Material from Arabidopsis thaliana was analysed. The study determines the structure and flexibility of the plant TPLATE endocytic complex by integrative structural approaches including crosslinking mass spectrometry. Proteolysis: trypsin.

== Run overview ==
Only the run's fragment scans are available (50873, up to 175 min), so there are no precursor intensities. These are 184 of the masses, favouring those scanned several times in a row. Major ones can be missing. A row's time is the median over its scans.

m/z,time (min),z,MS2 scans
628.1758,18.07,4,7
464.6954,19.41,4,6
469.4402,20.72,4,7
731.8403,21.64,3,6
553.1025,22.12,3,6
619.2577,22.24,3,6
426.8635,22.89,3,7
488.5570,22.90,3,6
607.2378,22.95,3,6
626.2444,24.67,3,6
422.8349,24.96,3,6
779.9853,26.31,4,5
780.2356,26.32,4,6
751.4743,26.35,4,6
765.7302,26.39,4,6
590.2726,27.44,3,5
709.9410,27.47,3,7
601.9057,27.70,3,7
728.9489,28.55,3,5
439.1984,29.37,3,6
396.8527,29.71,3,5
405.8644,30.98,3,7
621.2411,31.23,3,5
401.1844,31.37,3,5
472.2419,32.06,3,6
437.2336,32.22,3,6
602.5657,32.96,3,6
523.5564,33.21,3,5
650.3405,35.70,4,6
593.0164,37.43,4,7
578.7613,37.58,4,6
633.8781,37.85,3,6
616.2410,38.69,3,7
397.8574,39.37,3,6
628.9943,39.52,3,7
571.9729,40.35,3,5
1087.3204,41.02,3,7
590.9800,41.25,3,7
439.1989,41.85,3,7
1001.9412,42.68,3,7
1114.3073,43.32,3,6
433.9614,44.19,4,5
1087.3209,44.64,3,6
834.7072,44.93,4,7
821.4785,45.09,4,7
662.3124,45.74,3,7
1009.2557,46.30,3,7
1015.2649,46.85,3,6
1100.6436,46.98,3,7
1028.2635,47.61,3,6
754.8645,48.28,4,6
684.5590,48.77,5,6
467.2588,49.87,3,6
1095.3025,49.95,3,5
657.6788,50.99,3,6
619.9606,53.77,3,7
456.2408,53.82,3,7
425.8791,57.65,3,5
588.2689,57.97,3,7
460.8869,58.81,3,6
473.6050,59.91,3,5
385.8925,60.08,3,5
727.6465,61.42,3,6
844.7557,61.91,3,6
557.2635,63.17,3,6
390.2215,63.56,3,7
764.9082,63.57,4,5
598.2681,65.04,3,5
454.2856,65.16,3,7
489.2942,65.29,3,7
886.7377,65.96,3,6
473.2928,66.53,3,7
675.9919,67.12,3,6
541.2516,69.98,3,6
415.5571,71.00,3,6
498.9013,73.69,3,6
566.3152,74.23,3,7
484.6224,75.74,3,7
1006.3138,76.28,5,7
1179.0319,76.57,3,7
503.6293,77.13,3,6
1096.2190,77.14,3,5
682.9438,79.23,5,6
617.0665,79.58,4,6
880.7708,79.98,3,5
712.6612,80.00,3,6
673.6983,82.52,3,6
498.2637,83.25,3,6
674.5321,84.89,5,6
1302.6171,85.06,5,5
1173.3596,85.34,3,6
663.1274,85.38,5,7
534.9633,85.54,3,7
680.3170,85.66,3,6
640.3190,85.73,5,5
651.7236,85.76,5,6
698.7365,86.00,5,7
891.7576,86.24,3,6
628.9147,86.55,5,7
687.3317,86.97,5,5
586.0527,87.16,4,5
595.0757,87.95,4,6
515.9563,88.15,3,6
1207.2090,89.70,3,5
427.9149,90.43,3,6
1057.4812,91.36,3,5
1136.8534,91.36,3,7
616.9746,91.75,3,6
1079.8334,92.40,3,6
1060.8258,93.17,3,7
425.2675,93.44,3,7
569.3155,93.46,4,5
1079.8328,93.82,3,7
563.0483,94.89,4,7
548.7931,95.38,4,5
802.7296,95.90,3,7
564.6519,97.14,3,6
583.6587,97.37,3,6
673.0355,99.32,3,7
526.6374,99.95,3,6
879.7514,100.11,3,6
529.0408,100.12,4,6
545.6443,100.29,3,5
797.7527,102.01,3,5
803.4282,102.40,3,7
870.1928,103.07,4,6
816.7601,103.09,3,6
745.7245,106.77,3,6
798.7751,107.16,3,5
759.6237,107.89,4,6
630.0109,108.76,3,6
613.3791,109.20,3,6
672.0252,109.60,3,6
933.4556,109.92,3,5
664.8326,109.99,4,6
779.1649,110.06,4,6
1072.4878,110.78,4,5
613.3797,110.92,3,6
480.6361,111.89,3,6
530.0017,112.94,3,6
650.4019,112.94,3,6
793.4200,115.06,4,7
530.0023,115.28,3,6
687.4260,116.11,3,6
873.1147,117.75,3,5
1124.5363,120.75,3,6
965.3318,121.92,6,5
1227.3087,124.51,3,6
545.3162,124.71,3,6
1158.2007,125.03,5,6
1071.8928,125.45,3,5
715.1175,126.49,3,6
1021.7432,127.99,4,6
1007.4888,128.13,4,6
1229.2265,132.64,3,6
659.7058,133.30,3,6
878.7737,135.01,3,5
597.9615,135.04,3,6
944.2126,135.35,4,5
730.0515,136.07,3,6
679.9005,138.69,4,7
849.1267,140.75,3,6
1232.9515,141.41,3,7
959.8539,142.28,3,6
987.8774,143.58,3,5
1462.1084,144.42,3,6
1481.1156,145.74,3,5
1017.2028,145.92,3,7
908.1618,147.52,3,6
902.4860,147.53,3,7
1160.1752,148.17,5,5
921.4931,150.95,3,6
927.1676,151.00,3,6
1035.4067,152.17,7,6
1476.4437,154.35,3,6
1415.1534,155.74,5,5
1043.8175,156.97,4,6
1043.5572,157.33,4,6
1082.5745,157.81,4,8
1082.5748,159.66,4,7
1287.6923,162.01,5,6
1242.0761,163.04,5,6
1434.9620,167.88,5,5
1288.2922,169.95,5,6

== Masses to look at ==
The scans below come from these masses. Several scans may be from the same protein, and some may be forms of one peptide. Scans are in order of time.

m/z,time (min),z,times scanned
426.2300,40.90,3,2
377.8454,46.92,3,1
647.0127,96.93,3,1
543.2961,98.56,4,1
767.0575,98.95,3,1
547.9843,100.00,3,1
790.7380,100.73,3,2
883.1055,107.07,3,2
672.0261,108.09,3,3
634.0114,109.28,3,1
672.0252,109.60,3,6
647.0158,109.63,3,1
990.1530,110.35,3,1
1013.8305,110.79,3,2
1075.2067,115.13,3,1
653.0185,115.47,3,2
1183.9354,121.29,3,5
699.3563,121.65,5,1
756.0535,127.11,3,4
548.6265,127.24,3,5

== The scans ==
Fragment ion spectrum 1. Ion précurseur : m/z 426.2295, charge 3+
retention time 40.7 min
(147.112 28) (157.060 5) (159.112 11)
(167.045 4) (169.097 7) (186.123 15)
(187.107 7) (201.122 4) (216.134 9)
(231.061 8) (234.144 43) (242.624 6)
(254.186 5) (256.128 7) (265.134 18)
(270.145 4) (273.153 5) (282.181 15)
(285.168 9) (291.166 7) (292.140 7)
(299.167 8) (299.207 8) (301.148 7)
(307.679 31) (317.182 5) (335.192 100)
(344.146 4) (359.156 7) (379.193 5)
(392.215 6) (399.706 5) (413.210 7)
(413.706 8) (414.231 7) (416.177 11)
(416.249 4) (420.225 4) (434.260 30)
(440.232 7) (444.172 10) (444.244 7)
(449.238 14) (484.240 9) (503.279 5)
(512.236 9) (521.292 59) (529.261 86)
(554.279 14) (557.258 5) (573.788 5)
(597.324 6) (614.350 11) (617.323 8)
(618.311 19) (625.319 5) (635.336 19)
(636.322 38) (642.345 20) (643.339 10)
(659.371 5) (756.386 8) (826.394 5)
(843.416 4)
Identified fragments:
- 147.112: y(1)
- 159.112: internal-SV-CO
- 169.097: internal-SV-H2O
- 187.107: internal-SV
- 201.122: internal-VT
- 216.134: y(2)-H2O
- 231.061: internal-DD
- 234.144: y(2)
- 256.128: b(4)-H2O(2+)
- 265.134: b(4)(2+)
- 282.181: b(2)-NH3
- 299.207: b(2)
- 301.148: internal-NSV
- 317.182: y(3)-H2O
- 335.192: y(3)
- 344.146: internal-DDL
- 359.156: internal-KDD
- 413.210: b(7)-H2O(2+)
- 414.231: b(3)
- 416.249: y(4)-H2O
- 420.225: prec-H2O(3+)
- 434.260: y(4)
- 503.279: y(5)-H2O
- 512.236: b(4)-NH3
- 521.292: y(5)
- 529.261: b(4)
- 614.350: a(5)
- 617.323: y(6)-H2O
- 618.311: y(6)-NH3
- 625.319: b(5)-NH3
- 635.336: y(6)
- 642.345: b(5)
- 756.386: b(6)
- 826.394: b(7)-NH3
- 843.416: b(7)
Leading candidate: [Carbamidomethyl]-IKDDLNSVTSK
Estimated confidence: moderate
Lower-ranked matches: IK[Carbamidomethyl]DDLNSVTSK (very low)
Too few site-determining ions to place the modification firmly.

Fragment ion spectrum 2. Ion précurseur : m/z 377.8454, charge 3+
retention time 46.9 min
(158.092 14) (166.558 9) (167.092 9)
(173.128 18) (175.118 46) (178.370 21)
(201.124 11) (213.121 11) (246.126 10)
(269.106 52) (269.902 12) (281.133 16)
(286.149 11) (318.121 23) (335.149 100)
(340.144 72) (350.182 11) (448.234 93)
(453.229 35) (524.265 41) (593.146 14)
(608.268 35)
Identified fragments:
- 158.092: y(1)-NH3
- 175.118: y(1)
- 269.106: b(2)
- 318.121: y(2)-NH3
- 335.149: y(2)
- 340.144: b(3)
- 448.234: y(3)
- 453.229: b(4)
- 524.265: b(5)
- 608.268: y(4)
Leading candidate: MHALAC[Carbamidomethyl]IC[Carbamidomethyl]R
Estimated confidence: very high
Lower-ranked matches: none in contention

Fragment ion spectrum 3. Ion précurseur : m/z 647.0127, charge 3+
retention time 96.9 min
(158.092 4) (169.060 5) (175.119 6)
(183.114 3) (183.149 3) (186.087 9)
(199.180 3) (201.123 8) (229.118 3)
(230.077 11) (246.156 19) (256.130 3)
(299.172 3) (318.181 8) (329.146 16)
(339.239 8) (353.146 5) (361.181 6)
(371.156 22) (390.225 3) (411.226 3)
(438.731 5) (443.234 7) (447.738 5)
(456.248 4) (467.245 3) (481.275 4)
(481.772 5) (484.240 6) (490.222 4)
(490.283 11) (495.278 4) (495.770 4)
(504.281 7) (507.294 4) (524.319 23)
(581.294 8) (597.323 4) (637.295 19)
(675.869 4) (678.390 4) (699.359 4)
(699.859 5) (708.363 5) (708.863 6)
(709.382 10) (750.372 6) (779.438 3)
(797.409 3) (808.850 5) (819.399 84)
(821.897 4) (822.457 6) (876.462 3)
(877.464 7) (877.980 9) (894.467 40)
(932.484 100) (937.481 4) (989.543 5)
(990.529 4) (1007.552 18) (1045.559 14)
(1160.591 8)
Identified fragments:
- 158.092: a(2)
- 169.060: b(2)-NH3
- 175.119: y(1)
- 183.114: internal-IS[Dehydrated]
- 186.087: b(2)
- 201.123: internal-DI-CO
- 229.118: internal-DI
- 246.156: y(2)
- 256.130: internal-PGT
- 339.239: internal-KPL
- 361.181: y(3)
- 371.156: internal-PGTD
- 390.225: b(8)(2+)
- 411.226: internal-DIIS[Dehydrated]
- 438.731: b(9)-H2O(2+)
- 447.738: b(9)(2+)
- 484.240: internal-PGTDI
- 490.222: y(4)
- 495.278: b(10)-H2O(2+)
- 495.770: b(10)-NH3(2+)
- 504.281: b(10)(2+)
- 507.294: b(5)-NH3
- 524.319: b(5)
- 581.294: internal-PLPGTD
- 597.323: internal-PGTDII
- 637.295: y(5)
- 678.390: b(7)
- 699.359: y(13)-H2O(2+)
- 699.859: y(13)-NH3(2+)
- 708.363: y(13)(2+)
- 708.863: y(13)(2+)+i
- 750.372: y(6)
- 779.438: b(8)
- 819.399: y(7)
- 876.462: b(9)-H2O
- 877.464: y(16)(2+)
- 894.467: b(9)
- 932.484: y(8)
- 989.543: b(10)-H2O
- 990.529: b(10)-NH3
- 1007.552: b(10)
- 1045.559: y(9)
- 1160.591: y(10)
Leading candidate: GQKPLPGTDIIS[Dehydrated]LFEDAR
Estimated confidence: high
Lower-ranked matches: none in contention

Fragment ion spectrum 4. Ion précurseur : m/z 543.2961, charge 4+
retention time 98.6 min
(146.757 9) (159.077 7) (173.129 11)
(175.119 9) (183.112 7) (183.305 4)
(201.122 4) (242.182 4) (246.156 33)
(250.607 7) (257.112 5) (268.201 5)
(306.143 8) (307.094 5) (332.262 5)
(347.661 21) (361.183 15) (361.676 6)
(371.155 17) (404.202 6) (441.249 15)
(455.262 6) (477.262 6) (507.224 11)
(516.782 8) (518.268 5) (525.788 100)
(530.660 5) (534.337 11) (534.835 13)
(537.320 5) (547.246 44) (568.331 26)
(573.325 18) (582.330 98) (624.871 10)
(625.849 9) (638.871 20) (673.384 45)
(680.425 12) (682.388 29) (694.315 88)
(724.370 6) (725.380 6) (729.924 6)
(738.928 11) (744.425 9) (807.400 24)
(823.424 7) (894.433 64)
Relative to scan 3, this peptide measures about 231.14 Da heavier. Recurring here: that scan's y(1), y(2) and y(3).
Identified fragments:
- 159.077: internal-GT
- 173.129: internal-IS-CO
- 175.119: y(1)
- 183.112: internal-IS-H2O
- 201.122: internal-IS
- 246.156: y(2)
- 347.661: y(5)(2+)
- 361.183: y(3)
- 371.155: internal-PGTD
- 404.202: y(6)(2+)
- 455.262: b(13)(3+)
- 516.782: b(10)-H2O(2+)
- 525.788: b(10)(2+)
- 547.246: y(4)
- 573.325: b(11)-H2O(2+)
- 582.330: b(11)(2+)
- 638.871: b(12)(2+)
- 673.384: b(13)-H2O(2+)
- 680.425: b(6)
- 682.388: b(13)(2+)
- 694.315: y(5)
- 729.924: b(14)-H2O(2+)
- 738.928: b(14)(2+)
- 807.400: y(6)
- 894.433: y(7)
Leading candidate: RGQKPLPGTDIISLFE[Carbamidomethyl]DAR
Estimated confidence: moderate
Lower-ranked matches: none in contention

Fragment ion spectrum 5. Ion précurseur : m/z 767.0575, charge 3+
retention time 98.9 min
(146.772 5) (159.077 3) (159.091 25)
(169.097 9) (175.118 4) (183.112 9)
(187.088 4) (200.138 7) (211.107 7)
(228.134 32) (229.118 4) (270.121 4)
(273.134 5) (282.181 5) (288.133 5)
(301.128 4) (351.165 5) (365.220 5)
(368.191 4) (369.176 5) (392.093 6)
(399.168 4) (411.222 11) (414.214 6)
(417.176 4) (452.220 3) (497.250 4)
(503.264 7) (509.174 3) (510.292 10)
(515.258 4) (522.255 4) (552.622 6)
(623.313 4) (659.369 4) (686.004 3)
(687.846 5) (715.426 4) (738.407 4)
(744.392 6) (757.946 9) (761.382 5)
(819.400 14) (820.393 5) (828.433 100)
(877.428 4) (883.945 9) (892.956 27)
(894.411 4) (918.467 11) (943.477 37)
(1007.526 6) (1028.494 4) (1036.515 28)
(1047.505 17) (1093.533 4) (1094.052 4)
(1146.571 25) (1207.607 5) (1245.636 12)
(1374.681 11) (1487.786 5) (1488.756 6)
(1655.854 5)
Identified fragments:
- 159.091: imm. W
- 169.097: internal-PA
- 200.138: a(2)
- 211.107: b(2)-NH3
- 228.134: b(2)
- 229.118: internal-EV
- 270.121: internal-WT-H2O
- 273.134: internal-NW-CO
- 282.181: internal-PAL
- 288.133: internal-WT
- 301.128: internal-NW
- 399.168: internal-WTE-H2O
- 411.222: internal-EPAL
- 414.214: b(3)
- 417.176: internal-WTE
- 497.250: b(4)-H2O
- 503.264: y(4)
- 510.292: internal-PALEV
- 515.258: b(4)
- 623.313: y(10)(2+)
- 659.369: y(5)
- 687.846: y(11)(2+)
- 744.392: y(12)(2+)
- 761.382: prec-NH3(3+)
- 819.400: y(6)
- 828.433: y(14)(2+)
- 883.945: y(15)-H2O(2+)
- 892.956: y(15)(2+)
- 918.467: y(7)
- 943.477: y(16)(2+)
- 1036.515: y(17)(2+)
- 1047.505: y(8)
- 1093.533: y(18)(2+)
- 1146.571: y(9)
- 1245.636: y(10)
- 1374.681: y(11)
- 1487.786: y(12)
- 1655.854: y(14)
Leading candidate: LNWTEPALEVVEVC[Carbamidomethyl]RPC[Carbamidomethyl]VK
Estimated confidence: very high
Lower-ranked matches: none in contention

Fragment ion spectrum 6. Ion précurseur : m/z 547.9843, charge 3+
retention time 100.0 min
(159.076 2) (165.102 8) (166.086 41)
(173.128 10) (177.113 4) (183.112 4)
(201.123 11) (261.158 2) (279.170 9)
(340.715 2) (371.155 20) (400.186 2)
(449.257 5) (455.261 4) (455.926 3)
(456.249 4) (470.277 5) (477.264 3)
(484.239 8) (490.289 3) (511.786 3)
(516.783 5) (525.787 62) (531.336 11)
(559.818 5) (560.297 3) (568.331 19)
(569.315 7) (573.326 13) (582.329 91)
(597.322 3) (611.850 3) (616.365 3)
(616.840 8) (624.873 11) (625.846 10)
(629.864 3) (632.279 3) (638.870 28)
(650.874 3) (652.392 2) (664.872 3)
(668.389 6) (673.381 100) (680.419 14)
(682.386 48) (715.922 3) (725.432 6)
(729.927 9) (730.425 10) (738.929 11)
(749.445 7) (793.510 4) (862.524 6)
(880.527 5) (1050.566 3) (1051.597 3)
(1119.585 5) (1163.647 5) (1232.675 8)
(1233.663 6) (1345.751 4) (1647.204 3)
Identified fragments:
- 159.076: internal-GT
- 166.086: y(1)
- 173.128: internal-IS-CO
- 183.112: internal-IS-H2O
- 201.123: internal-IS
- 261.158: y(2)-H2O
- 279.170: y(2)
- 340.715: b(6)(2+)
- 371.155: internal-PGTD
- 470.277: b(4)
- 484.239: internal-PGTDI
- 516.783: b(10)-H2O(2+)
- 525.787: b(10)(2+)
- 573.326: b(11)-H2O(2+)
- 582.329: b(11)(2+)
- 597.322: internal-PGTDII
- 629.864: b(12)-H2O(2+)
- 638.870: b(12)(2+)
- 650.874: y(12)(2+)
- 673.381: b(13)-H2O(2+)
- 680.419: b(6)
- 682.386: b(13)(2+)
- 729.927: b(14)-H2O(2+)
- 730.425: b(14)-H2O(2+)+i
- 738.929: b(14)(2+)
- 1050.566: b(10)
- 1163.647: b(11)
- 1345.751: b(13)-H2O
Leading candidate: RGQKPLPGTDIISLF
Estimated confidence: very high
Lower-ranked matches: none in contention

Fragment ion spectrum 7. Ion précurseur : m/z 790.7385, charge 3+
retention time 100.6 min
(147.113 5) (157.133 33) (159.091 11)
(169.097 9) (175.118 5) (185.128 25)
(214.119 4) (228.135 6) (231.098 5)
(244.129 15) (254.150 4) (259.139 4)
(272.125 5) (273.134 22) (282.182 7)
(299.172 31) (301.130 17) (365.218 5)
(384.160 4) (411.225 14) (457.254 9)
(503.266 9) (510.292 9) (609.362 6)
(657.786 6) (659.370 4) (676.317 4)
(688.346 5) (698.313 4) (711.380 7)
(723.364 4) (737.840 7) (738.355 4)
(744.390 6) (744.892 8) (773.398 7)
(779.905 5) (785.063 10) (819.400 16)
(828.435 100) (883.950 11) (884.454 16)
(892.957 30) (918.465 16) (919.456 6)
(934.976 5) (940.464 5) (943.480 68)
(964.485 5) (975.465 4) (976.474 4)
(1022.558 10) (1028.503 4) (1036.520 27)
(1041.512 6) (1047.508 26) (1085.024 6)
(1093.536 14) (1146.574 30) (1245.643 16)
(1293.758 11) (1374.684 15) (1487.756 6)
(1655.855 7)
Compared with scan 5, this peptide measures about 71.04 Da heavier. Shared peaks include scan 5's y(12), y(12)(2+), y(14), y(14)(2+), y(15)(2+), y(16)(2+), y(17)(2+) and y(18)(2+). Moved by the same mass: that scan's b(2) to 299.172 (b(3) here).
Identified fragments:
- 147.113: y(1)
- 157.133: a(2)
- 159.091: imm. W
- 169.097: internal-PA
- 185.128: b(2)
- 228.135: internal-LN
- 231.098: internal-TE
- 273.134: internal-NW-CO
- 282.182: internal-PAL
- 299.172: b(3)
- 301.130: internal-NW
- 411.225: internal-EPAL
- 503.266: y(4)
- 510.292: internal-PALEV
- 609.362: internal-PALEVV
- 659.370: y(5)
- 698.313: b(6)-NH3
- 744.390: y(12)(2+)
- 744.892: y(12)(2+)+i
- 779.905: y(13)(2+)
- 785.063: prec-NH3(3+)
- 819.400: y(6)
- 828.435: y(14)(2+)
- 883.950: y(15)-H2O(2+)
- 884.454: y(15)-H2O(2+)+i
- 892.957: y(15)(2+)
- 918.465: y(7)
- 934.976: y(16)-NH3(2+)
- 943.480: y(16)(2+)
- 1036.520: y(17)(2+)
- 1047.508: y(8)
- 1085.024: y(18)-NH3(2+)
- 1093.536: y(18)(2+)
- 1146.574: y(9)
- 1245.643: y(10)
- 1374.684: y(11)
- 1487.756: y(12)
- 1655.855: y(14)
Leading candidate: ALNWTEPALEVVEVC[Carbamidomethyl]RPC[Carbamidomethyl]VK
Estimated confidence: very high
Lower-ranked matches: none in contention

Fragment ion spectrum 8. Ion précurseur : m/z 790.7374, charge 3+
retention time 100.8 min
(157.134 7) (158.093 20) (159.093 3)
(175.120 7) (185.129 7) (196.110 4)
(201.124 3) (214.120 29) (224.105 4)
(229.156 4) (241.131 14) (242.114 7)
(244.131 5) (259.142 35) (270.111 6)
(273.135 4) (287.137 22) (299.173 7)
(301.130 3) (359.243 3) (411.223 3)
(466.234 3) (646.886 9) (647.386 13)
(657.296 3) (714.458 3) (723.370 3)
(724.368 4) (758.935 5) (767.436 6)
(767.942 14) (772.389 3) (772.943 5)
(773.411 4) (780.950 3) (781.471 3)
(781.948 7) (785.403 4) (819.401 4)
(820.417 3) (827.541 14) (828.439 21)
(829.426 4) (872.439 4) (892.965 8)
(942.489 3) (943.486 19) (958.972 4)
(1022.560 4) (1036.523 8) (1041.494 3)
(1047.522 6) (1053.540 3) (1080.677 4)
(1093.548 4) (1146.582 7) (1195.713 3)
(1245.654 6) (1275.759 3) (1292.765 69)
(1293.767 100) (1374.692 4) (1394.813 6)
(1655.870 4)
The same precursor as scan 7 and at about the same time. Recurring here: scan 7's y(10), y(11), y(14), y(14)(2+), y(15)(2+), y(16)(2+), y(17)(2+) and y(18)(2+).
Identified fragments:
- 157.134: a(2)
- 159.093: imm. W
- 185.129: b(2)
- 229.156: y(2)-NH3
- 299.173: b(3)
- 819.401: y(6)
- 828.439: y(14)(2+)
- 892.965: y(15)(2+)
- 943.486: y(16)(2+)
- 1036.523: y(17)(2+)
- 1047.522: y(8)
- 1093.548: y(18)(2+)
- 1146.582: y(9)
- 1245.654: y(10)
- 1374.692: y(11)
- 1655.870: y(14)
Leading candidate: ALNWTEPALEVVEVC[Carbamidomethyl]RPC[Carbamidomethyl]VK
Estimated confidence: very high
Lower-ranked matches: none in contention

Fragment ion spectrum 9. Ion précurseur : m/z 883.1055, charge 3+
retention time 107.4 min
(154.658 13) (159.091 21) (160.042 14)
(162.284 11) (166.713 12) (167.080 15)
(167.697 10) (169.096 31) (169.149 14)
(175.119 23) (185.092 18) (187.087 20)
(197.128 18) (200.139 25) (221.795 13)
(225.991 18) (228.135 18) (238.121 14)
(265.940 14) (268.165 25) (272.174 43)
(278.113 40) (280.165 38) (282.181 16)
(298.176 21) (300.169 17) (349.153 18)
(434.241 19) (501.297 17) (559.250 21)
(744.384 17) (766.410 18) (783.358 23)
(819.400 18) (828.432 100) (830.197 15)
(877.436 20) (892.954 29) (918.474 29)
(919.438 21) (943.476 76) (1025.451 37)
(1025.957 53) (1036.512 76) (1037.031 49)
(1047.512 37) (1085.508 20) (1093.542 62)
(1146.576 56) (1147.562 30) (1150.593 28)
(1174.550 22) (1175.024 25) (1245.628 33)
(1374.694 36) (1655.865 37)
Relative to scan 7, the neutral mass is about 277.10 Da heavier. Recurring here: that scan's y(11), y(12)(2+), y(14), y(14)(2+), y(15)(2+), y(16)(2+), y(17)(2+) and y(18)(2+).
Identified fragments:
- 159.091: imm. W
- 169.096: internal-PA
- 200.139: internal-LN-CO
- 228.135: internal-LN
- 278.113: b(3)
- 282.181: internal-PAL
- 349.153: b(4)
- 559.250: b(6)-NH3
- 744.384: y(12)(2+)
- 819.400: y(6)
- 828.432: y(14)(2+)
- 877.436: prec-NH3(3+)
- 892.954: y(15)(2+)
- 918.474: y(7)
- 943.476: y(16)(2+)
- 1036.512: y(17)(2+)
- 1047.512: y(8)
- 1093.542: y(18)(2+)
- 1146.576: y(9)
- 1245.628: y(10)
- 1374.694: y(11)
- 1655.865: y(14)
Leading candidate: GYGALNWTEPALEVVEVC[Carbamidomethyl]RPC[Carbamidomethyl]VK
Estimated confidence: very high
Lower-ranked matches: none in contention

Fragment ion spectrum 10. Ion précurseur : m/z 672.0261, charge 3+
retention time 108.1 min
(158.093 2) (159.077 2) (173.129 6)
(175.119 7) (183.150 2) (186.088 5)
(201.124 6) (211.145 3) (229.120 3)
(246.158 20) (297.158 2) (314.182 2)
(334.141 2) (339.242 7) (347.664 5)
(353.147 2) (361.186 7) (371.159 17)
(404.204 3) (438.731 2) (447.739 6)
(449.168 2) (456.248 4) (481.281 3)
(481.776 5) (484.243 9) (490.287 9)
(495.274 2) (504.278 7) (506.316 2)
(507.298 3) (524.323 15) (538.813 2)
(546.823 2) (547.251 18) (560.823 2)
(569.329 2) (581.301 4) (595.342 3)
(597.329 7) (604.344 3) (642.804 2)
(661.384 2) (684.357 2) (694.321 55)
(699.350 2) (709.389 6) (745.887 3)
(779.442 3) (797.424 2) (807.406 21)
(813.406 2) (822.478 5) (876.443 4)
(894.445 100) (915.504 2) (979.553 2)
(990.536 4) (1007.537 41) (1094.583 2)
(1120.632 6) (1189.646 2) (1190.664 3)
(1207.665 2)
Compared with scan 3, this peptide measures about 75.04 Da heavier. Recurring here: scan 3's b(5), b(8), b(9)(2+), b(10), b(10)(2+), y(1), y(2) and y(3). Shifted by that mass, divided by the ion's charge: scan 3's y(7) to 894.445, y(13)(2+) to 745.887.
Identified fragments:
- 158.093: a(2)
- 159.077: internal-GT
- 173.129: internal-IS-CO
- 175.119: y(1)
- 183.150: internal-PL-CO
- 186.088: b(2)
- 201.124: internal-IS
- 211.145: internal-PL
- 229.120: internal-DI
- 246.158: y(2)
- 297.158: b(3)-NH3
- 314.182: b(3)
- 334.141: internal-FE[Carbamidomethyl]
- 339.242: internal-KPL
- 347.664: y(5)(2+)
- 361.186: y(3)
- 371.159: internal-PGTD
- 404.204: y(6)(2+)
- 438.731: b(9)-H2O(2+)
- 447.739: b(9)(2+)
- 449.168: internal-FE[Carbamidomethyl]D
- 484.243: internal-PGTDI
- 495.274: b(10)-H2O(2+)
- 504.278: b(10)(2+)
- 506.316: b(5)-H2O
- 507.298: b(5)-NH3
- 524.323: b(5)
- 547.251: y(4)
- 560.823: b(11)(2+)
- 595.342: b(12)-H2O(2+)
- 597.329: internal-PGTDII
- 604.344: b(12)(2+)
- 694.321: y(5)
- 745.887: y(13)(2+)
- 779.442: b(8)
- 807.406: y(6)
- 876.443: y(7)-H2O
- 894.445: y(7)
- 990.536: b(10)-NH3
- 1007.537: b(10)
- 1120.632: b(11)
- 1189.646: b(12)-H2O
- 1190.664: b(12)-NH3
- 1207.665: b(12)
Leading candidate: GQKPLPGTDIISLFE[Carbamidomethyl]DAR
Estimated confidence: moderate
Lower-ranked matches: none in contention

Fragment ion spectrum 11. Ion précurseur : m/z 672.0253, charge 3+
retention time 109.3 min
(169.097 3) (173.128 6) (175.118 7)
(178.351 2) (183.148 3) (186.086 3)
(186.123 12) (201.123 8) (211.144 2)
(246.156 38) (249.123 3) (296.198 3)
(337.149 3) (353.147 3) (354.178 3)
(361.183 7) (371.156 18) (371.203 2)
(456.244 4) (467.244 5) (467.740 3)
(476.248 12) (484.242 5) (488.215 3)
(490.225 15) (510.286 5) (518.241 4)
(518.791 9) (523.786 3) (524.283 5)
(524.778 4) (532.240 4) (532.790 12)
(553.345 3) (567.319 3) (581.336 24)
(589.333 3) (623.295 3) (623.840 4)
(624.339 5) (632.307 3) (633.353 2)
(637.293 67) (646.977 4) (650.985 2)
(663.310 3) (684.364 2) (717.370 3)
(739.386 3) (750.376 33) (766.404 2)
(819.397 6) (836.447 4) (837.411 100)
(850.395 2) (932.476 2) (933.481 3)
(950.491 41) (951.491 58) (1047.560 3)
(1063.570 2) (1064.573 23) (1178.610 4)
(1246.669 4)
Against scan 3, this peptide measures about 75.04 Da heavier. The peaks in common include scan 3's b(2), y(1), y(2), y(3), y(4), y(5) and y(6).
Identified fragments:
- 173.128: internal-IS-CO
- 175.118: y(1)
- 183.148: internal-PL-CO
- 186.086: b(2)
- 201.123: internal-IS
- 211.144: internal-PL
- 246.156: y(2)
- 354.178: b(3)-NH3
- 361.183: y(3)
- 371.156: internal-PGTD
- 371.203: b(3)
- 467.244: b(9)-H2O(2+)
- 467.740: b(9)-NH3(2+)
- 476.248: b(9)(2+)
- 484.242: internal-PGTDI
- 490.225: y(4)
- 523.786: b(10)-H2O(2+)
- 524.283: b(10)-NH3(2+)
- 532.790: b(10)(2+)
- 553.345: a(5)
- 581.336: b(5)
- 589.333: b(11)(2+)
- 623.840: b(12)-H2O(2+)
- 624.339: b(12)-NH3(2+)
- 637.293: y(5)
- 717.370: y(13)(2+)
- 750.376: y(6)
- 819.397: y(7)-H2O
- 837.411: y(7)
- 932.476: y(8)-H2O
- 933.481: b(9)-H2O
- 950.491: y(8)
- 951.491: b(9)
- 1063.570: y(9)
- 1064.573: b(10)
- 1178.610: y(10)
- 1246.669: b(12)-H2O
Leading candidate: GQK[Carbamidomethyl]PLPGTDIISLFEDAR
Estimated confidence: low
Lower-ranked matches: [Carbamidomethyl]-GQKPLPGTDIISLFEDAR (very low)
Too few site-determining ions to place the modification firmly.

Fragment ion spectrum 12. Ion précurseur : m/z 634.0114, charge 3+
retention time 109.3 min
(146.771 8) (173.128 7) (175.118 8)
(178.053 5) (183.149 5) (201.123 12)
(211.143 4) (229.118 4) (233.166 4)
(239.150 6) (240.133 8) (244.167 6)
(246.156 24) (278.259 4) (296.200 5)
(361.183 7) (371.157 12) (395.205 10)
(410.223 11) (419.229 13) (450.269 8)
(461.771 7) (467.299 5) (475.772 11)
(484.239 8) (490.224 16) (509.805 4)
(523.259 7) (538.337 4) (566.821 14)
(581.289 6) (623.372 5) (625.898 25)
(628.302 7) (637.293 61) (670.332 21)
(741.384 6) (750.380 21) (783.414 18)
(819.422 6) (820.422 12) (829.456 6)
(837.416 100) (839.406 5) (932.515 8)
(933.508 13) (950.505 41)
Relative to scan 3, this peptide measures about 39.00 Da lighter. Recurring here: that scan's y(1), y(2), y(3), y(4), y(5) and y(6).
Identified fragments:
- 173.128: internal-IS-CO
- 175.118: y(1)
- 183.149: internal-PL-CO
- 201.123: internal-IS
- 211.143: internal-PL
- 229.118: internal-DI
- 239.150: b(2)-H2O
- 240.133: b(2)-NH3
- 246.156: y(2)
- 361.183: y(3)
- 371.157: internal-PGTD
- 410.223: b(8)-H2O(2+)
- 419.229: b(8)(2+)
- 450.269: b(4)-NH3
- 467.299: b(4)
- 475.772: b(9)(2+)
- 484.239: internal-PGTDI
- 490.224: y(4)
- 566.821: b(11)-H2O(2+)
- 581.289: y(10)-NH3(2+)
- 623.372: b(12)-H2O(2+)
- 637.293: y(5)
- 750.380: y(6)
- 819.422: b(8)-H2O
- 820.422: b(8)-NH3
- 837.416: y(7)
- 932.515: b(9)-H2O
- 933.508: b(9)-NH3
- 950.505: y(8)
Leading candidate: QKPLPGTDIISLFEDAR
Estimated confidence: very high
Lower-ranked matches: none in contention

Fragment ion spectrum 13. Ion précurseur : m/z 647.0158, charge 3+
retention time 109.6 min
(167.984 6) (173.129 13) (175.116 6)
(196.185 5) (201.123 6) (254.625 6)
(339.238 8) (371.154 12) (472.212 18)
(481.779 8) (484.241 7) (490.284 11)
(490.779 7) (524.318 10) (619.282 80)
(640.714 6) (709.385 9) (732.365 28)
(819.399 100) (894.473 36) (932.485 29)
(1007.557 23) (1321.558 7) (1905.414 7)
Identified fragments:
- 173.129: internal-IS-CO
- 175.116: y(1)
- 201.123: internal-IS
- 339.238: internal-KPL
- 371.154: internal-PGTD
- 472.212: y(4)
- 484.241: internal-PGTDI
- 524.318: b(5)
- 619.282: y(5)
- 732.365: y(6)
- 819.399: y(7)
- 894.473: b(9)
- 932.485: y(8)
- 1007.557: b(10)
Leading candidate: GQKPLPGTDIISLFED[Dehydrated]AR
Estimated confidence: very low
Lower-ranked matches: GQKPLPGTDIISLFE[Dehydrated]DAR (very low)
Too few site-determining ions to place the modification firmly.

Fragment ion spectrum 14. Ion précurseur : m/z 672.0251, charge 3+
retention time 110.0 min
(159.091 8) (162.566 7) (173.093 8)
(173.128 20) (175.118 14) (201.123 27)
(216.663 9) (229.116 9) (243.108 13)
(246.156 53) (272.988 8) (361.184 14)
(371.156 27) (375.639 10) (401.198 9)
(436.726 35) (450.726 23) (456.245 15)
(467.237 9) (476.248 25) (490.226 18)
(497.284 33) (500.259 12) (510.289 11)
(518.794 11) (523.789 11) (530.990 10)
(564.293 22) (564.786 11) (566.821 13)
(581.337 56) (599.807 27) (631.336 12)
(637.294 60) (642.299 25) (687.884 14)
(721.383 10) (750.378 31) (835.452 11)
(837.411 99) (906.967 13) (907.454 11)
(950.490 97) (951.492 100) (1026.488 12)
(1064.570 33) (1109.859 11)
Against scan 3, this peptide measures about 75.04 Da heavier. Shared peaks include scan 3's y(1), y(2), y(3), y(4), y(5) and y(6).
Identified fragments:
- 173.128: internal-IS-CO
- 175.118: y(1)
- 201.123: internal-IS
- 229.116: internal-DI
- 243.108: b(2)
- 246.156: y(2)
- 361.184: y(3)
- 371.156: internal-PGTD
- 467.237: b(9)-H2O(2+)
- 476.248: b(9)(2+)
- 490.226: y(4)
- 523.789: b(10)-H2O(2+)
- 581.337: b(5)
- 637.294: y(5)
- 750.378: y(6)
- 837.411: y(7)
- 950.490: y(8)
- 951.492: b(9)
- 1064.570: b(10)
Leading candidate: [Carbamidomethyl]-GQKPLPGTDIISLFEDAR
Estimated confidence: moderate
Lower-ranked matches: none in contention

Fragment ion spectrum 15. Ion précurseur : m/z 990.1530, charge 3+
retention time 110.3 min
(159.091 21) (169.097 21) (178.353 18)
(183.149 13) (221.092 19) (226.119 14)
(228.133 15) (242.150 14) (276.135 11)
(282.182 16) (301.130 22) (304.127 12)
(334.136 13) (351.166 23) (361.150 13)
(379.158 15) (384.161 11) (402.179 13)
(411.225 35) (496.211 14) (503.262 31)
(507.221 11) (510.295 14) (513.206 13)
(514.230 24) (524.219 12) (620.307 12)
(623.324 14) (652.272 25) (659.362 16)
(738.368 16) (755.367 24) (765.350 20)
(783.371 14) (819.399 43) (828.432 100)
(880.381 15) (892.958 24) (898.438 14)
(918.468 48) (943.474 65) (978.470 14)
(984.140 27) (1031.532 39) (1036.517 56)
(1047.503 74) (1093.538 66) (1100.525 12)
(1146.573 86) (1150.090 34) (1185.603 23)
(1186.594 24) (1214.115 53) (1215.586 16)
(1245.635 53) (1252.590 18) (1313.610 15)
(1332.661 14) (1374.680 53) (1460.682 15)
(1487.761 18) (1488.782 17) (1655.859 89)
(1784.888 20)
Against scan 9, this peptide measures about 321.14 Da heavier. Recurring here: scan 9's y(10), y(11), y(14), y(14)(2+), y(15)(2+), y(16)(2+), y(17)(2+) and y(18)(2+).
Identified fragments:
- 159.091: imm. W
- 169.097: internal-PA
- 221.092: b(2)
- 228.133: internal-LN
- 242.150: internal-GAL
- 282.182: internal-PAL
- 301.130: internal-NW
- 304.127: b(3)-H2O
- 351.166: a(4)
- 361.150: b(4)-H2O
- 379.158: b(4)
- 402.179: internal-NWT
- 411.225: internal-EPAL
- 503.262: y(4)
- 514.230: internal-WTEP
- 524.219: b(5)-H2O
- 623.324: y(10)(2+)
- 652.272: b(7)-H2O
- 659.362: y(5)
- 755.367: a(8)
- 765.350: b(8)-H2O
- 783.371: b(8)
- 819.399: y(6)
- 828.432: y(14)(2+)
- 880.381: b(9)-NH3
- 892.958: y(15)(2+)
- 918.468: y(7)
- 943.474: y(16)(2+)
- 984.140: prec-H2O(3+)
- 1036.517: y(17)(2+)
- 1047.503: y(8)
- 1093.538: y(18)(2+)
- 1146.573: y(9)
- 1150.090: y(19)(2+)
- 1185.603: y(20)(2+)
- 1214.115: y(21)(2+)
- 1245.635: y(10)
- 1374.680: y(11)
- 1487.761: y(12)
- 1655.859: y(14)
- 1784.888: y(15)
Leading candidate: YGTGYGALNWTEPALEVVEVC[Carbamidomethyl]RPC[Carbamidomethyl]VK
Estimated confidence: very high
Lower-ranked matches: none in contention

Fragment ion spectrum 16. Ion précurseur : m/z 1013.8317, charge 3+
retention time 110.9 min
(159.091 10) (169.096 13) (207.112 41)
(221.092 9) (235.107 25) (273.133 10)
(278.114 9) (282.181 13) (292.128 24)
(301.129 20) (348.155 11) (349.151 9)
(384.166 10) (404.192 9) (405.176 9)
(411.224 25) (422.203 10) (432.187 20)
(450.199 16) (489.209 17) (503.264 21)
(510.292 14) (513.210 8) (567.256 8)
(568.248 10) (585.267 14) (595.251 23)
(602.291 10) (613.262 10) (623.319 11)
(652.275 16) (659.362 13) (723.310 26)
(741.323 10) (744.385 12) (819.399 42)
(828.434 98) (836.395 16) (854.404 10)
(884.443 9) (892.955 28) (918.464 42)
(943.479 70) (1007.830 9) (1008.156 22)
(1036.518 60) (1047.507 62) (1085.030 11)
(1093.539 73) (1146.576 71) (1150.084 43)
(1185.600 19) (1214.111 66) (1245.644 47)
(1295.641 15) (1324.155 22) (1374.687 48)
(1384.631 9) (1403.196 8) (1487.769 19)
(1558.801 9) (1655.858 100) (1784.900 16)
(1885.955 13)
Relative to scan 15, the neutral mass is about 71.04 Da heavier. The peaks in common include scan 15's y(15), y(15)(2+), y(16)(2+), y(17)(2+), y(18)(2+), y(19)(2+), y(20)(2+) and y(21)(2+). Moved by the same mass: scan 15's b(2) to 292.128 (b(3) here), b(4) to 450.199 (b(5) here), b(8) to 854.404 (b(9) here).
Identified fragments:
- 159.091: imm. W
- 169.096: internal-PA
- 207.112: a(2)
- 221.092: internal-YG
- 235.107: b(2)
- 273.133: internal-NW-CO
- 278.114: internal-GYG
- 282.181: internal-PAL
- 292.128: b(3)
- 301.129: internal-NW
- 349.151: internal-GYGA
- 411.224: internal-EPAL
- 422.203: a(5)
- 432.187: b(5)-H2O
- 450.199: b(5)
- 503.264: y(4)
- 510.292: internal-PALEV
- 585.267: a(6)
- 595.251: b(6)-H2O
- 613.262: b(6)
- 623.319: y(10)(2+)
- 652.275: b(7)-H2O
- 659.362: y(5)
- 723.310: b(8)-H2O
- 741.323: b(8)
- 744.385: y(12)(2+)
- 819.399: y(6)
- 828.434: y(14)(2+)
- 836.395: b(9)-H2O
- 854.404: b(9)
- 884.443: y(15)-NH3(2+)
- 892.955: y(15)(2+)
- 918.464: y(7)
- 943.479: y(16)(2+)
- 1007.830: prec-H2O(3+)
- 1008.156: prec-NH3(3+)
- 1036.518: y(17)(2+)
- 1047.507: y(8)
- 1085.030: y(18)-NH3(2+)
- 1093.539: y(18)(2+)
- 1146.576: y(9)
- 1150.084: y(19)(2+)
- 1185.600: y(20)(2+)
- 1214.111: y(21)(2+)
- 1245.644: y(10)
- 1295.641: y(22)(2+)
- 1324.155: y(23)(2+)
- 1374.687: y(11)
- 1403.196: y(25)(2+)
- 1487.769: y(12)
- 1558.801: y(13)
- 1655.858: y(14)
- 1784.900: y(15)
- 1885.955: y(16)
Leading candidate: AYGTGYGALNWTEPALEVVEVC[Carbamidomethyl]RPC[Carbamidomethyl]VK
Estimated confidence: very high
Lower-ranked matches: none in contention

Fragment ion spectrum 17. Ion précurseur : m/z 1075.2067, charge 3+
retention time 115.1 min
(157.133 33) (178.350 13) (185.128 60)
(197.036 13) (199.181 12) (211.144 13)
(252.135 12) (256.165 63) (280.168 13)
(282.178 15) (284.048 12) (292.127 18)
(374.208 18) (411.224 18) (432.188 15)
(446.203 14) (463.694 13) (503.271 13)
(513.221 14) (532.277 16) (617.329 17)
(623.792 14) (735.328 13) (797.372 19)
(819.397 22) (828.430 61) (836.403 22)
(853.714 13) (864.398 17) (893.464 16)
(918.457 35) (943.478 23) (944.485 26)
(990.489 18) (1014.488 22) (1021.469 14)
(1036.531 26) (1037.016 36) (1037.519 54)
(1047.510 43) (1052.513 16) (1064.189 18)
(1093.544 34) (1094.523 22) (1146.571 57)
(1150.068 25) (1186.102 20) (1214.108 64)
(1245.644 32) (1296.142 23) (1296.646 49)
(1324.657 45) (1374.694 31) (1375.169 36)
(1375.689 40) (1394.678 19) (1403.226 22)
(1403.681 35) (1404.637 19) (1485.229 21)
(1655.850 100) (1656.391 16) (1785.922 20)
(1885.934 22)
Compared with scan 16, this peptide measures about 184.12 Da heavier. The peaks in common include that scan's y(14), y(14)(2+), y(16), y(16)(2+), y(17)(2+), y(18)(2+), y(19)(2+) and y(21)(2+). Shifted by that mass: that scan's b(6) to 797.372 (b(8) here).
Identified fragments:
- 157.133: a(2)
- 185.128: b(2)
- 252.135: y(4)(2+)
- 256.165: b(3)
- 282.178: internal-PAL
- 292.127: internal-AYG
- 411.224: internal-EPAL
- 503.271: y(4)
- 797.372: b(8)
- 819.397: y(6)
- 828.430: y(14)(2+)
- 836.403: b(9)-H2O
- 918.457: y(7)
- 943.478: y(16)(2+)
- 1036.531: y(17)(2+)
- 1047.510: y(8)
- 1093.544: y(18)(2+)
- 1146.571: y(9)
- 1150.068: y(19)(2+)
- 1214.108: y(21)(2+)
- 1245.644: y(10)
- 1374.694: y(11)
- 1375.689: y(11)+i
- 1394.678: y(25)-NH3(2+)
- 1655.850: y(14)
- 1885.934: y(16)
Leading candidate: ALAYGTGYGALNWTEPALEVVEVC[Carbamidomethyl]RPC[Carbamidomethyl]VK
Estimated confidence: very high
Lower-ranked matches: none in contention

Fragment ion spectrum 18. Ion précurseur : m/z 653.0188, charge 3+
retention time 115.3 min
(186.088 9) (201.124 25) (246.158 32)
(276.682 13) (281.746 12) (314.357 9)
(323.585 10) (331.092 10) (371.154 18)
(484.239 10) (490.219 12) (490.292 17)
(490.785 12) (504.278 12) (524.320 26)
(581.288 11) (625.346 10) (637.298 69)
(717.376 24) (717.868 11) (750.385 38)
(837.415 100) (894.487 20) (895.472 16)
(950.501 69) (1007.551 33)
Compared with scan 3, the neutral mass is about 18.02 Da heavier. The peaks in common include that scan's b(5), b(9), b(10), b(10)(2+), y(2), y(4), y(5) and y(6). Shifted by that mass, divided by the ion's charge: scan 3's y(7) to 837.415, y(8) to 950.501, y(13)(2+) to 717.376.
Identified fragments:
- 186.088: b(2)
- 201.124: internal-IS
- 246.158: y(2)
- 484.239: internal-PGTDI
- 490.219: y(4)
- 504.278: b(10)(2+)
- 524.320: b(5)
- 581.288: y(10)-NH3(2+)
- 637.298: y(5)
- 717.376: y(13)(2+)
- 750.385: y(6)
- 837.415: y(7)
- 894.487: b(9)
- 950.501: y(8)
- 1007.551: b(10)
Leading candidate: GQKPLPGTDIISLFEDAR
Estimated confidence: high
Lower-ranked matches: none in contention

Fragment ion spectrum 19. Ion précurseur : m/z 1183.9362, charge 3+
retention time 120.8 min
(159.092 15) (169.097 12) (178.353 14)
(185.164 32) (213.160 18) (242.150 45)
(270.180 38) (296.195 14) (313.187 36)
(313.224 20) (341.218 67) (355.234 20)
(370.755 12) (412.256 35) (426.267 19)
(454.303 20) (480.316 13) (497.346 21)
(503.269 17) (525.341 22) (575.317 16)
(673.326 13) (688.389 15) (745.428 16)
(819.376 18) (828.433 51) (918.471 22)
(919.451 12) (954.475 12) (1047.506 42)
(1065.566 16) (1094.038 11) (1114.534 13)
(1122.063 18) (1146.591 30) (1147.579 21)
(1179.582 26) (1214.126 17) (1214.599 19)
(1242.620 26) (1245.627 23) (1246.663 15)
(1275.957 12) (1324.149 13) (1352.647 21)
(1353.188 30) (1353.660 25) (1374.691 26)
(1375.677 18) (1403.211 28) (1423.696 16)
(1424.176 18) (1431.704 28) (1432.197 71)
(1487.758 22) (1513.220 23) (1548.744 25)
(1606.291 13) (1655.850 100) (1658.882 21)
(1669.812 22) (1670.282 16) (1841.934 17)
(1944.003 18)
Compared with scan 17, this peptide measures about 326.19 Da heavier. Recurring here: that scan's y(4), y(7), y(8), y(9), y(10), y(11), y(14) and y(14)(2+).
Identified fragments:
- 159.092: imm. W
- 169.097: internal-PA
- 185.164: a(2)
- 213.160: b(2)
- 242.150: internal-IGA
- 270.180: b(3)
- 313.187: internal-GALA
- 313.224: a(4)
- 341.218: b(4)
- 355.234: internal-IGAL
- 454.303: b(5)
- 497.346: a(6)
- 503.269: y(4)
- 525.341: b(6)
- 745.428: b(8)
- 828.433: y(14)(2+)
- 918.471: y(7)
- 1047.506: y(8)
- 1122.063: y(18)(2+)
- 1146.591: y(9)
- 1214.126: y(20)(2+)
- 1242.620: y(21)(2+)
- 1245.627: y(10)
- 1324.149: y(22)(2+)
- 1352.647: y(23)(2+)
- 1374.691: y(11)
- 1403.211: y(24)(2+)
- 1431.704: y(25)(2+)
- 1432.197: y(25)(2+)+i
- 1487.758: y(12)
- 1513.220: y(26)(2+)
- 1548.744: y(27)(2+)
- 1655.850: y(14)
- 1841.934: y(15)
Leading candidate: VIGALAYGTGYGALNWTE[Carbamidomethyl]PALEVVEVC[Carbamidomethyl]RPC[Carbamidomethyl]VK
Estimated confidence: high
Lower-ranked matches: none in contention

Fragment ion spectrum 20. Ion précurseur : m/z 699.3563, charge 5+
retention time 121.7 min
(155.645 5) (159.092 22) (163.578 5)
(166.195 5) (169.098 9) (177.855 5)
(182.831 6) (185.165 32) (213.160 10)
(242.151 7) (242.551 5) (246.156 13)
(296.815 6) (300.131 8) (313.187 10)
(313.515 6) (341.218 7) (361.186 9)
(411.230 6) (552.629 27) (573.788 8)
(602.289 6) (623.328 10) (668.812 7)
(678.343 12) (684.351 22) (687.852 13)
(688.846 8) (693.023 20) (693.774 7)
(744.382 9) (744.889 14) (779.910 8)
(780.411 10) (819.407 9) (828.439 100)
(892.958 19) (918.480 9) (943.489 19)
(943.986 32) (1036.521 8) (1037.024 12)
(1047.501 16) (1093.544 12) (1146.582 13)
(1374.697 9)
Relative to scan 19, the neutral mass is about 57.04 Da lighter. Shared peaks include scan 19's b(2), b(4), y(7), y(8), y(9), y(11) and y(14)(2+). Shifted by that mass, divided by the ion's charge: scan 19's y(18)(2+) to 1093.544.
Identified fragments:
- 159.092: imm. W
- 169.098: internal-PA
- 185.165: a(2)
- 213.160: b(2)
- 242.151: internal-IGA
- 313.187: internal-GALA
- 341.218: b(4)
- 552.629: y(14)(3+)
- 573.788: y(9)(2+)
- 623.328: y(10)(2+)
- 687.852: y(11)(2+)
- 744.382: y(12)(2+)
- 744.889: y(12)(2+)+i
- 779.910: y(13)(2+)
- 780.411: y(13)(2+)+i
- 819.407: y(6)
- 828.439: y(14)(2+)
- 892.958: y(15)(2+)
- 918.480: y(7)
- 943.489: y(16)(2+)
- 943.986: y(16)(2+)+i
- 1036.521: y(17)(2+)
- 1037.024: y(17)(2+)+i
- 1047.501: y(8)
- 1093.544: y(18)(2+)
- 1146.582: y(9)
- 1374.697: y(11)
Leading candidate: VIGALAYGTGYGALNWTEPALEVVEVC[Carbamidomethyl]RPC[Carbamidomethyl]VK
Estimated confidence: high
Lower-ranked matches: none in contention

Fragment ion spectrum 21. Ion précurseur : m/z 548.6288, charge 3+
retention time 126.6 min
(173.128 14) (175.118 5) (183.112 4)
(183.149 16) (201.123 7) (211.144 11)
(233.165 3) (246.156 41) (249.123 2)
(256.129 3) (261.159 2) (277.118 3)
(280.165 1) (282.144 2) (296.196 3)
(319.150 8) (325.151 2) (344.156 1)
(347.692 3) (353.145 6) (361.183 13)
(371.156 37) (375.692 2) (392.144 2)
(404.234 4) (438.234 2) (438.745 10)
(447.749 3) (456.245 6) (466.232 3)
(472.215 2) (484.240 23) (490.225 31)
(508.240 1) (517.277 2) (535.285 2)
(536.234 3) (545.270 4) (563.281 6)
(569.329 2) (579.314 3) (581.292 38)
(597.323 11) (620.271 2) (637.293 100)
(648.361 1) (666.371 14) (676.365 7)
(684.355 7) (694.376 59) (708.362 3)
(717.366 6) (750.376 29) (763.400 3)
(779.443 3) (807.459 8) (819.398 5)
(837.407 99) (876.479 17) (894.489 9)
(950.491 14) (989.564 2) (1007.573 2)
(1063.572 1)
Compared with scan 12, the neutral mass is about 256.15 Da lighter. Shared peaks include scan 12's y(1), y(2), y(3), y(4), y(5), y(6), y(7) and y(8).
Identified fragments:
- 173.128: internal-IS-CO
- 175.118: y(1)
- 183.112: internal-IS-H2O
- 183.149: a(2)
- 201.123: internal-IS
- 211.144: b(2)
- 233.165: internal-LF-CO
- 246.156: y(2)
- 249.123: internal-FE-CO
- 256.129: internal-PGT
- 261.159: internal-LF
- 277.118: internal-FE
- 319.150: y(5)(2+)
- 344.156: y(3)-NH3
- 361.183: y(3)
- 371.156: internal-PGTD
- 375.692: y(6)(2+)
- 392.144: internal-FED
- 472.215: y(4)-H2O
- 484.240: internal-PGTDI
- 490.225: y(4)
- 563.281: b(6)-H2O
- 581.292: b(6)
- 597.323: internal-PGTDII
- 620.271: y(5)-NH3
- 637.293: y(5)
- 676.365: b(7)-H2O
- 694.376: b(7)
- 708.362: y(13)-H2O(2+)
- 717.366: y(13)(2+)
- 750.376: y(6)
- 807.459: b(8)
- 819.398: y(7)-H2O
- 837.407: y(7)
- 876.479: b(9)-H2O
- 894.489: b(9)
- 950.491: y(8)
- 989.564: b(10)-H2O
- 1007.573: b(10)
- 1063.572: y(9)
Leading candidate: PLPGTDIISLFEDAR
Estimated confidence: very high
Lower-ranked matches: none in contention

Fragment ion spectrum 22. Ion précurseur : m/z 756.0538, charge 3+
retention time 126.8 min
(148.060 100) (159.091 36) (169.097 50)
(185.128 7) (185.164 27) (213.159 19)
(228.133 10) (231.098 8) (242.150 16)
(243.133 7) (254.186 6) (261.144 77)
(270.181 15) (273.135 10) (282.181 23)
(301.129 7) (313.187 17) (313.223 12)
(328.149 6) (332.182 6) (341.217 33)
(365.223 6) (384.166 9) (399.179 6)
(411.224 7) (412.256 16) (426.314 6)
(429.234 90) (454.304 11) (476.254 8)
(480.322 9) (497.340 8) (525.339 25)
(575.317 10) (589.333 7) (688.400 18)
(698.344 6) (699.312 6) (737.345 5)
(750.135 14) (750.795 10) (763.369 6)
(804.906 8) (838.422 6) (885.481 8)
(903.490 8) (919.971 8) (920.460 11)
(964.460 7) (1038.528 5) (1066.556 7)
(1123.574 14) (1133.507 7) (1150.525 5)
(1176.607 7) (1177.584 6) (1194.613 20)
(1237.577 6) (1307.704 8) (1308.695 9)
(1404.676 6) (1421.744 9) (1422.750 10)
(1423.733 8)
Compared with scan 19, the neutral mass is about 1283.65 Da lighter. Shared peaks include that scan's b(2), b(3), b(4), b(5) and b(6).
Identified fragments:
- 148.060: y(1)
- 159.091: imm. W
- 169.097: internal-PA
- 185.128: internal-AL
- 185.164: a(2)
- 213.159: b(2)
- 228.133: internal-LN
- 231.098: internal-TE
- 242.150: internal-IGA
- 243.133: y(2)-H2O
- 261.144: y(2)
- 270.181: b(3)
- 273.135: internal-NW-CO
- 282.181: internal-PAL
- 301.129: internal-NW
- 313.187: internal-GALA
- 313.223: a(4)
- 328.149: internal-TEP
- 332.182: y(3)
- 341.217: b(4)
- 411.224: y(4)-H2O
- 429.234: y(4)
- 454.304: b(5)
- 497.340: a(6)
- 525.339: b(6)
- 688.400: b(7)
- 885.481: b(10)-H2O
- 903.490: b(10)
- 1066.556: b(11)
- 1123.574: b(12)
- 1176.607: b(13)-H2O
- 1194.613: b(13)
- 1307.704: b(14)
- 1421.744: b(15)
- 1422.750: b(15)+i
Leading candidate: VIGALAYGTGYGALNWTEPALE
Estimated confidence: very high
Lower-ranked matches: none in contention

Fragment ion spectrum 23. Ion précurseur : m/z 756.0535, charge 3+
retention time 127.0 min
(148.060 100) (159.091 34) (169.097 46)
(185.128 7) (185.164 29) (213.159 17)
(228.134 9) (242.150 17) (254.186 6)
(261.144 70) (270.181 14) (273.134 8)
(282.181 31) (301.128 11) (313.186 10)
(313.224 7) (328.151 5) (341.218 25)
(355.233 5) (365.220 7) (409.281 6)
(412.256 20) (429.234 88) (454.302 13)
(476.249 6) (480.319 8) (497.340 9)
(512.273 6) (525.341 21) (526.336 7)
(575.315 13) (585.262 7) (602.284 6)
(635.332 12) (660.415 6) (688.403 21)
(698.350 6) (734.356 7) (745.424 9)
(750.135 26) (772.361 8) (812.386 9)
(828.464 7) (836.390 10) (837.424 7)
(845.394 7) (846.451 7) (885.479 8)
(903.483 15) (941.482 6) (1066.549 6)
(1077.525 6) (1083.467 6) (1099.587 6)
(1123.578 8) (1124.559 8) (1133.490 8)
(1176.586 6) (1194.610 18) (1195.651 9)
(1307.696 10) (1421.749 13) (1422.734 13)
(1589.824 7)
Same precursor as scan 22 and at about the same time. Shared peaks include that scan's b(11), b(12), b(13), b(14), b(15), y(1), y(2) and y(4).
Identified fragments:
- 148.060: y(1)
- 159.091: imm. W
- 169.097: internal-PA
- 185.128: internal-AL
- 185.164: a(2)
- 213.159: b(2)
- 228.134: internal-LN
- 242.150: internal-IGA
- 261.144: y(2)
- 270.181: b(3)
- 273.134: internal-NW-CO
- 282.181: internal-PAL
- 301.128: internal-NW
- 313.186: internal-GALA
- 313.224: a(4)
- 328.151: internal-TEP
- 341.218: b(4)
- 355.233: internal-IGAL
- 429.234: y(4)
- 454.302: b(5)
- 497.340: a(6)
- 525.341: b(6)
- 688.403: b(7)
- 745.424: b(8)
- 828.464: b(9)-H2O
- 845.394: y(7)
- 885.479: b(10)-H2O
- 903.483: b(10)
- 1066.549: b(11)
- 1123.578: b(12)
- 1194.610: b(13)
- 1307.696: b(14)
- 1421.749: b(15)
- 1589.824: b(16)-H2O
Leading candidate: VIGALAYGTGYGALNWTEPALE
Estimated confidence: very high
Lower-ranked matches: none in contention

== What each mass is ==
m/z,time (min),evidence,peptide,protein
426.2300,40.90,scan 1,[Carbamidomethyl]-IKDDLNSVTSK (uncertain),"TPLATE, if the peptide is right"
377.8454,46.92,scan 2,MHALAC[Carbamidomethyl]IC[Carbamidomethyl]R,TPLATE
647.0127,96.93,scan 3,GQKPLPGTDIIS[Dehydrated]LFEDAR,TPLATE
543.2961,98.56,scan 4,RGQKPLPGTDIISLFE[Carbamidomethyl]DAR (uncertain),"TPLATE, if the peptide is right"
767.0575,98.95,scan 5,LNWTEPALEVVEVC[Carbamidomethyl]RPC[Carbamidomethyl]VK,TPLATE
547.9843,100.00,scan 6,RGQKPLPGTDIISLF,TPLATE
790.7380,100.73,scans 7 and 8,ALNWTEPALEVVEVC[Carbamidomethyl]RPC[Carbamidomethyl]VK,TPLATE
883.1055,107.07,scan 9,GYGALNWTEPALEVVEVC[Carbamidomethyl]RPC[Carbamidomethyl]VK,TPLATE
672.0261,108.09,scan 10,GQKPLPGTDIISLFE[Carbamidomethyl]DAR (uncertain),"TPLATE, if the peptide is right"
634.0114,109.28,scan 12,QKPLPGTDIISLFEDAR,TPLATE
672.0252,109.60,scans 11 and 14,[Carbamidomethyl]-GQKPLPGTDIISLFEDAR (uncertain),"TPLATE, if the peptide is right"
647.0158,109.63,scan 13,GQKPLPGTDIISLFED[Dehydrated]AR (only a guess),"TPLATE, if the peptide is right"
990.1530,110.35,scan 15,YGTGYGALNWTEPALEVVEVC[Carbamidomethyl]RPC[Carbamidomethyl]VK,TPLATE
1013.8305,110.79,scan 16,AYGTGYGALNWTEPALEVVEVC[Carbamidomethyl]RPC[Carbamidomethyl]VK,TPLATE
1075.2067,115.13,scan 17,ALAYGTGYGALNWTEPALEVVEVC[Carbamidomethyl]RPC[Carbamidomethyl]VK,TPLATE
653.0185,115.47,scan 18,GQKPLPGTDIISLFEDAR,TPLATE
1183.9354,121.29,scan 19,VIGALAYGTGYGALNWTE[Carbamidomethyl]PALEVVEVC[Carbamidomethyl]RPC[Carbamidomethyl]VK,TPLATE
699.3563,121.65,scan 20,VIGALAYGTGYGALNWTEPALEVVEVC[Carbamidomethyl]RPC[Carbamidomethyl]VK,TPLATE
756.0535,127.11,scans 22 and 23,VIGALAYGTGYGALNWTEPALE,TPLATE
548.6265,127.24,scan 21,PLPGTDIISLFEDAR,TPLATE

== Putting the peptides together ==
- Scans 2, 3, 5, 6, 7, 8, 9, 11, 12, 15, 16, 17, 18, 19, 20, 21, 22 and 23: 13 peptides of Protein TPLATE (TPLATE, F4J8D3). These scans cover residues 399-407, 422-440 and 485-516 of its 1176 residues. Scans 1, 4, 10, 13 and 14 may belong here too.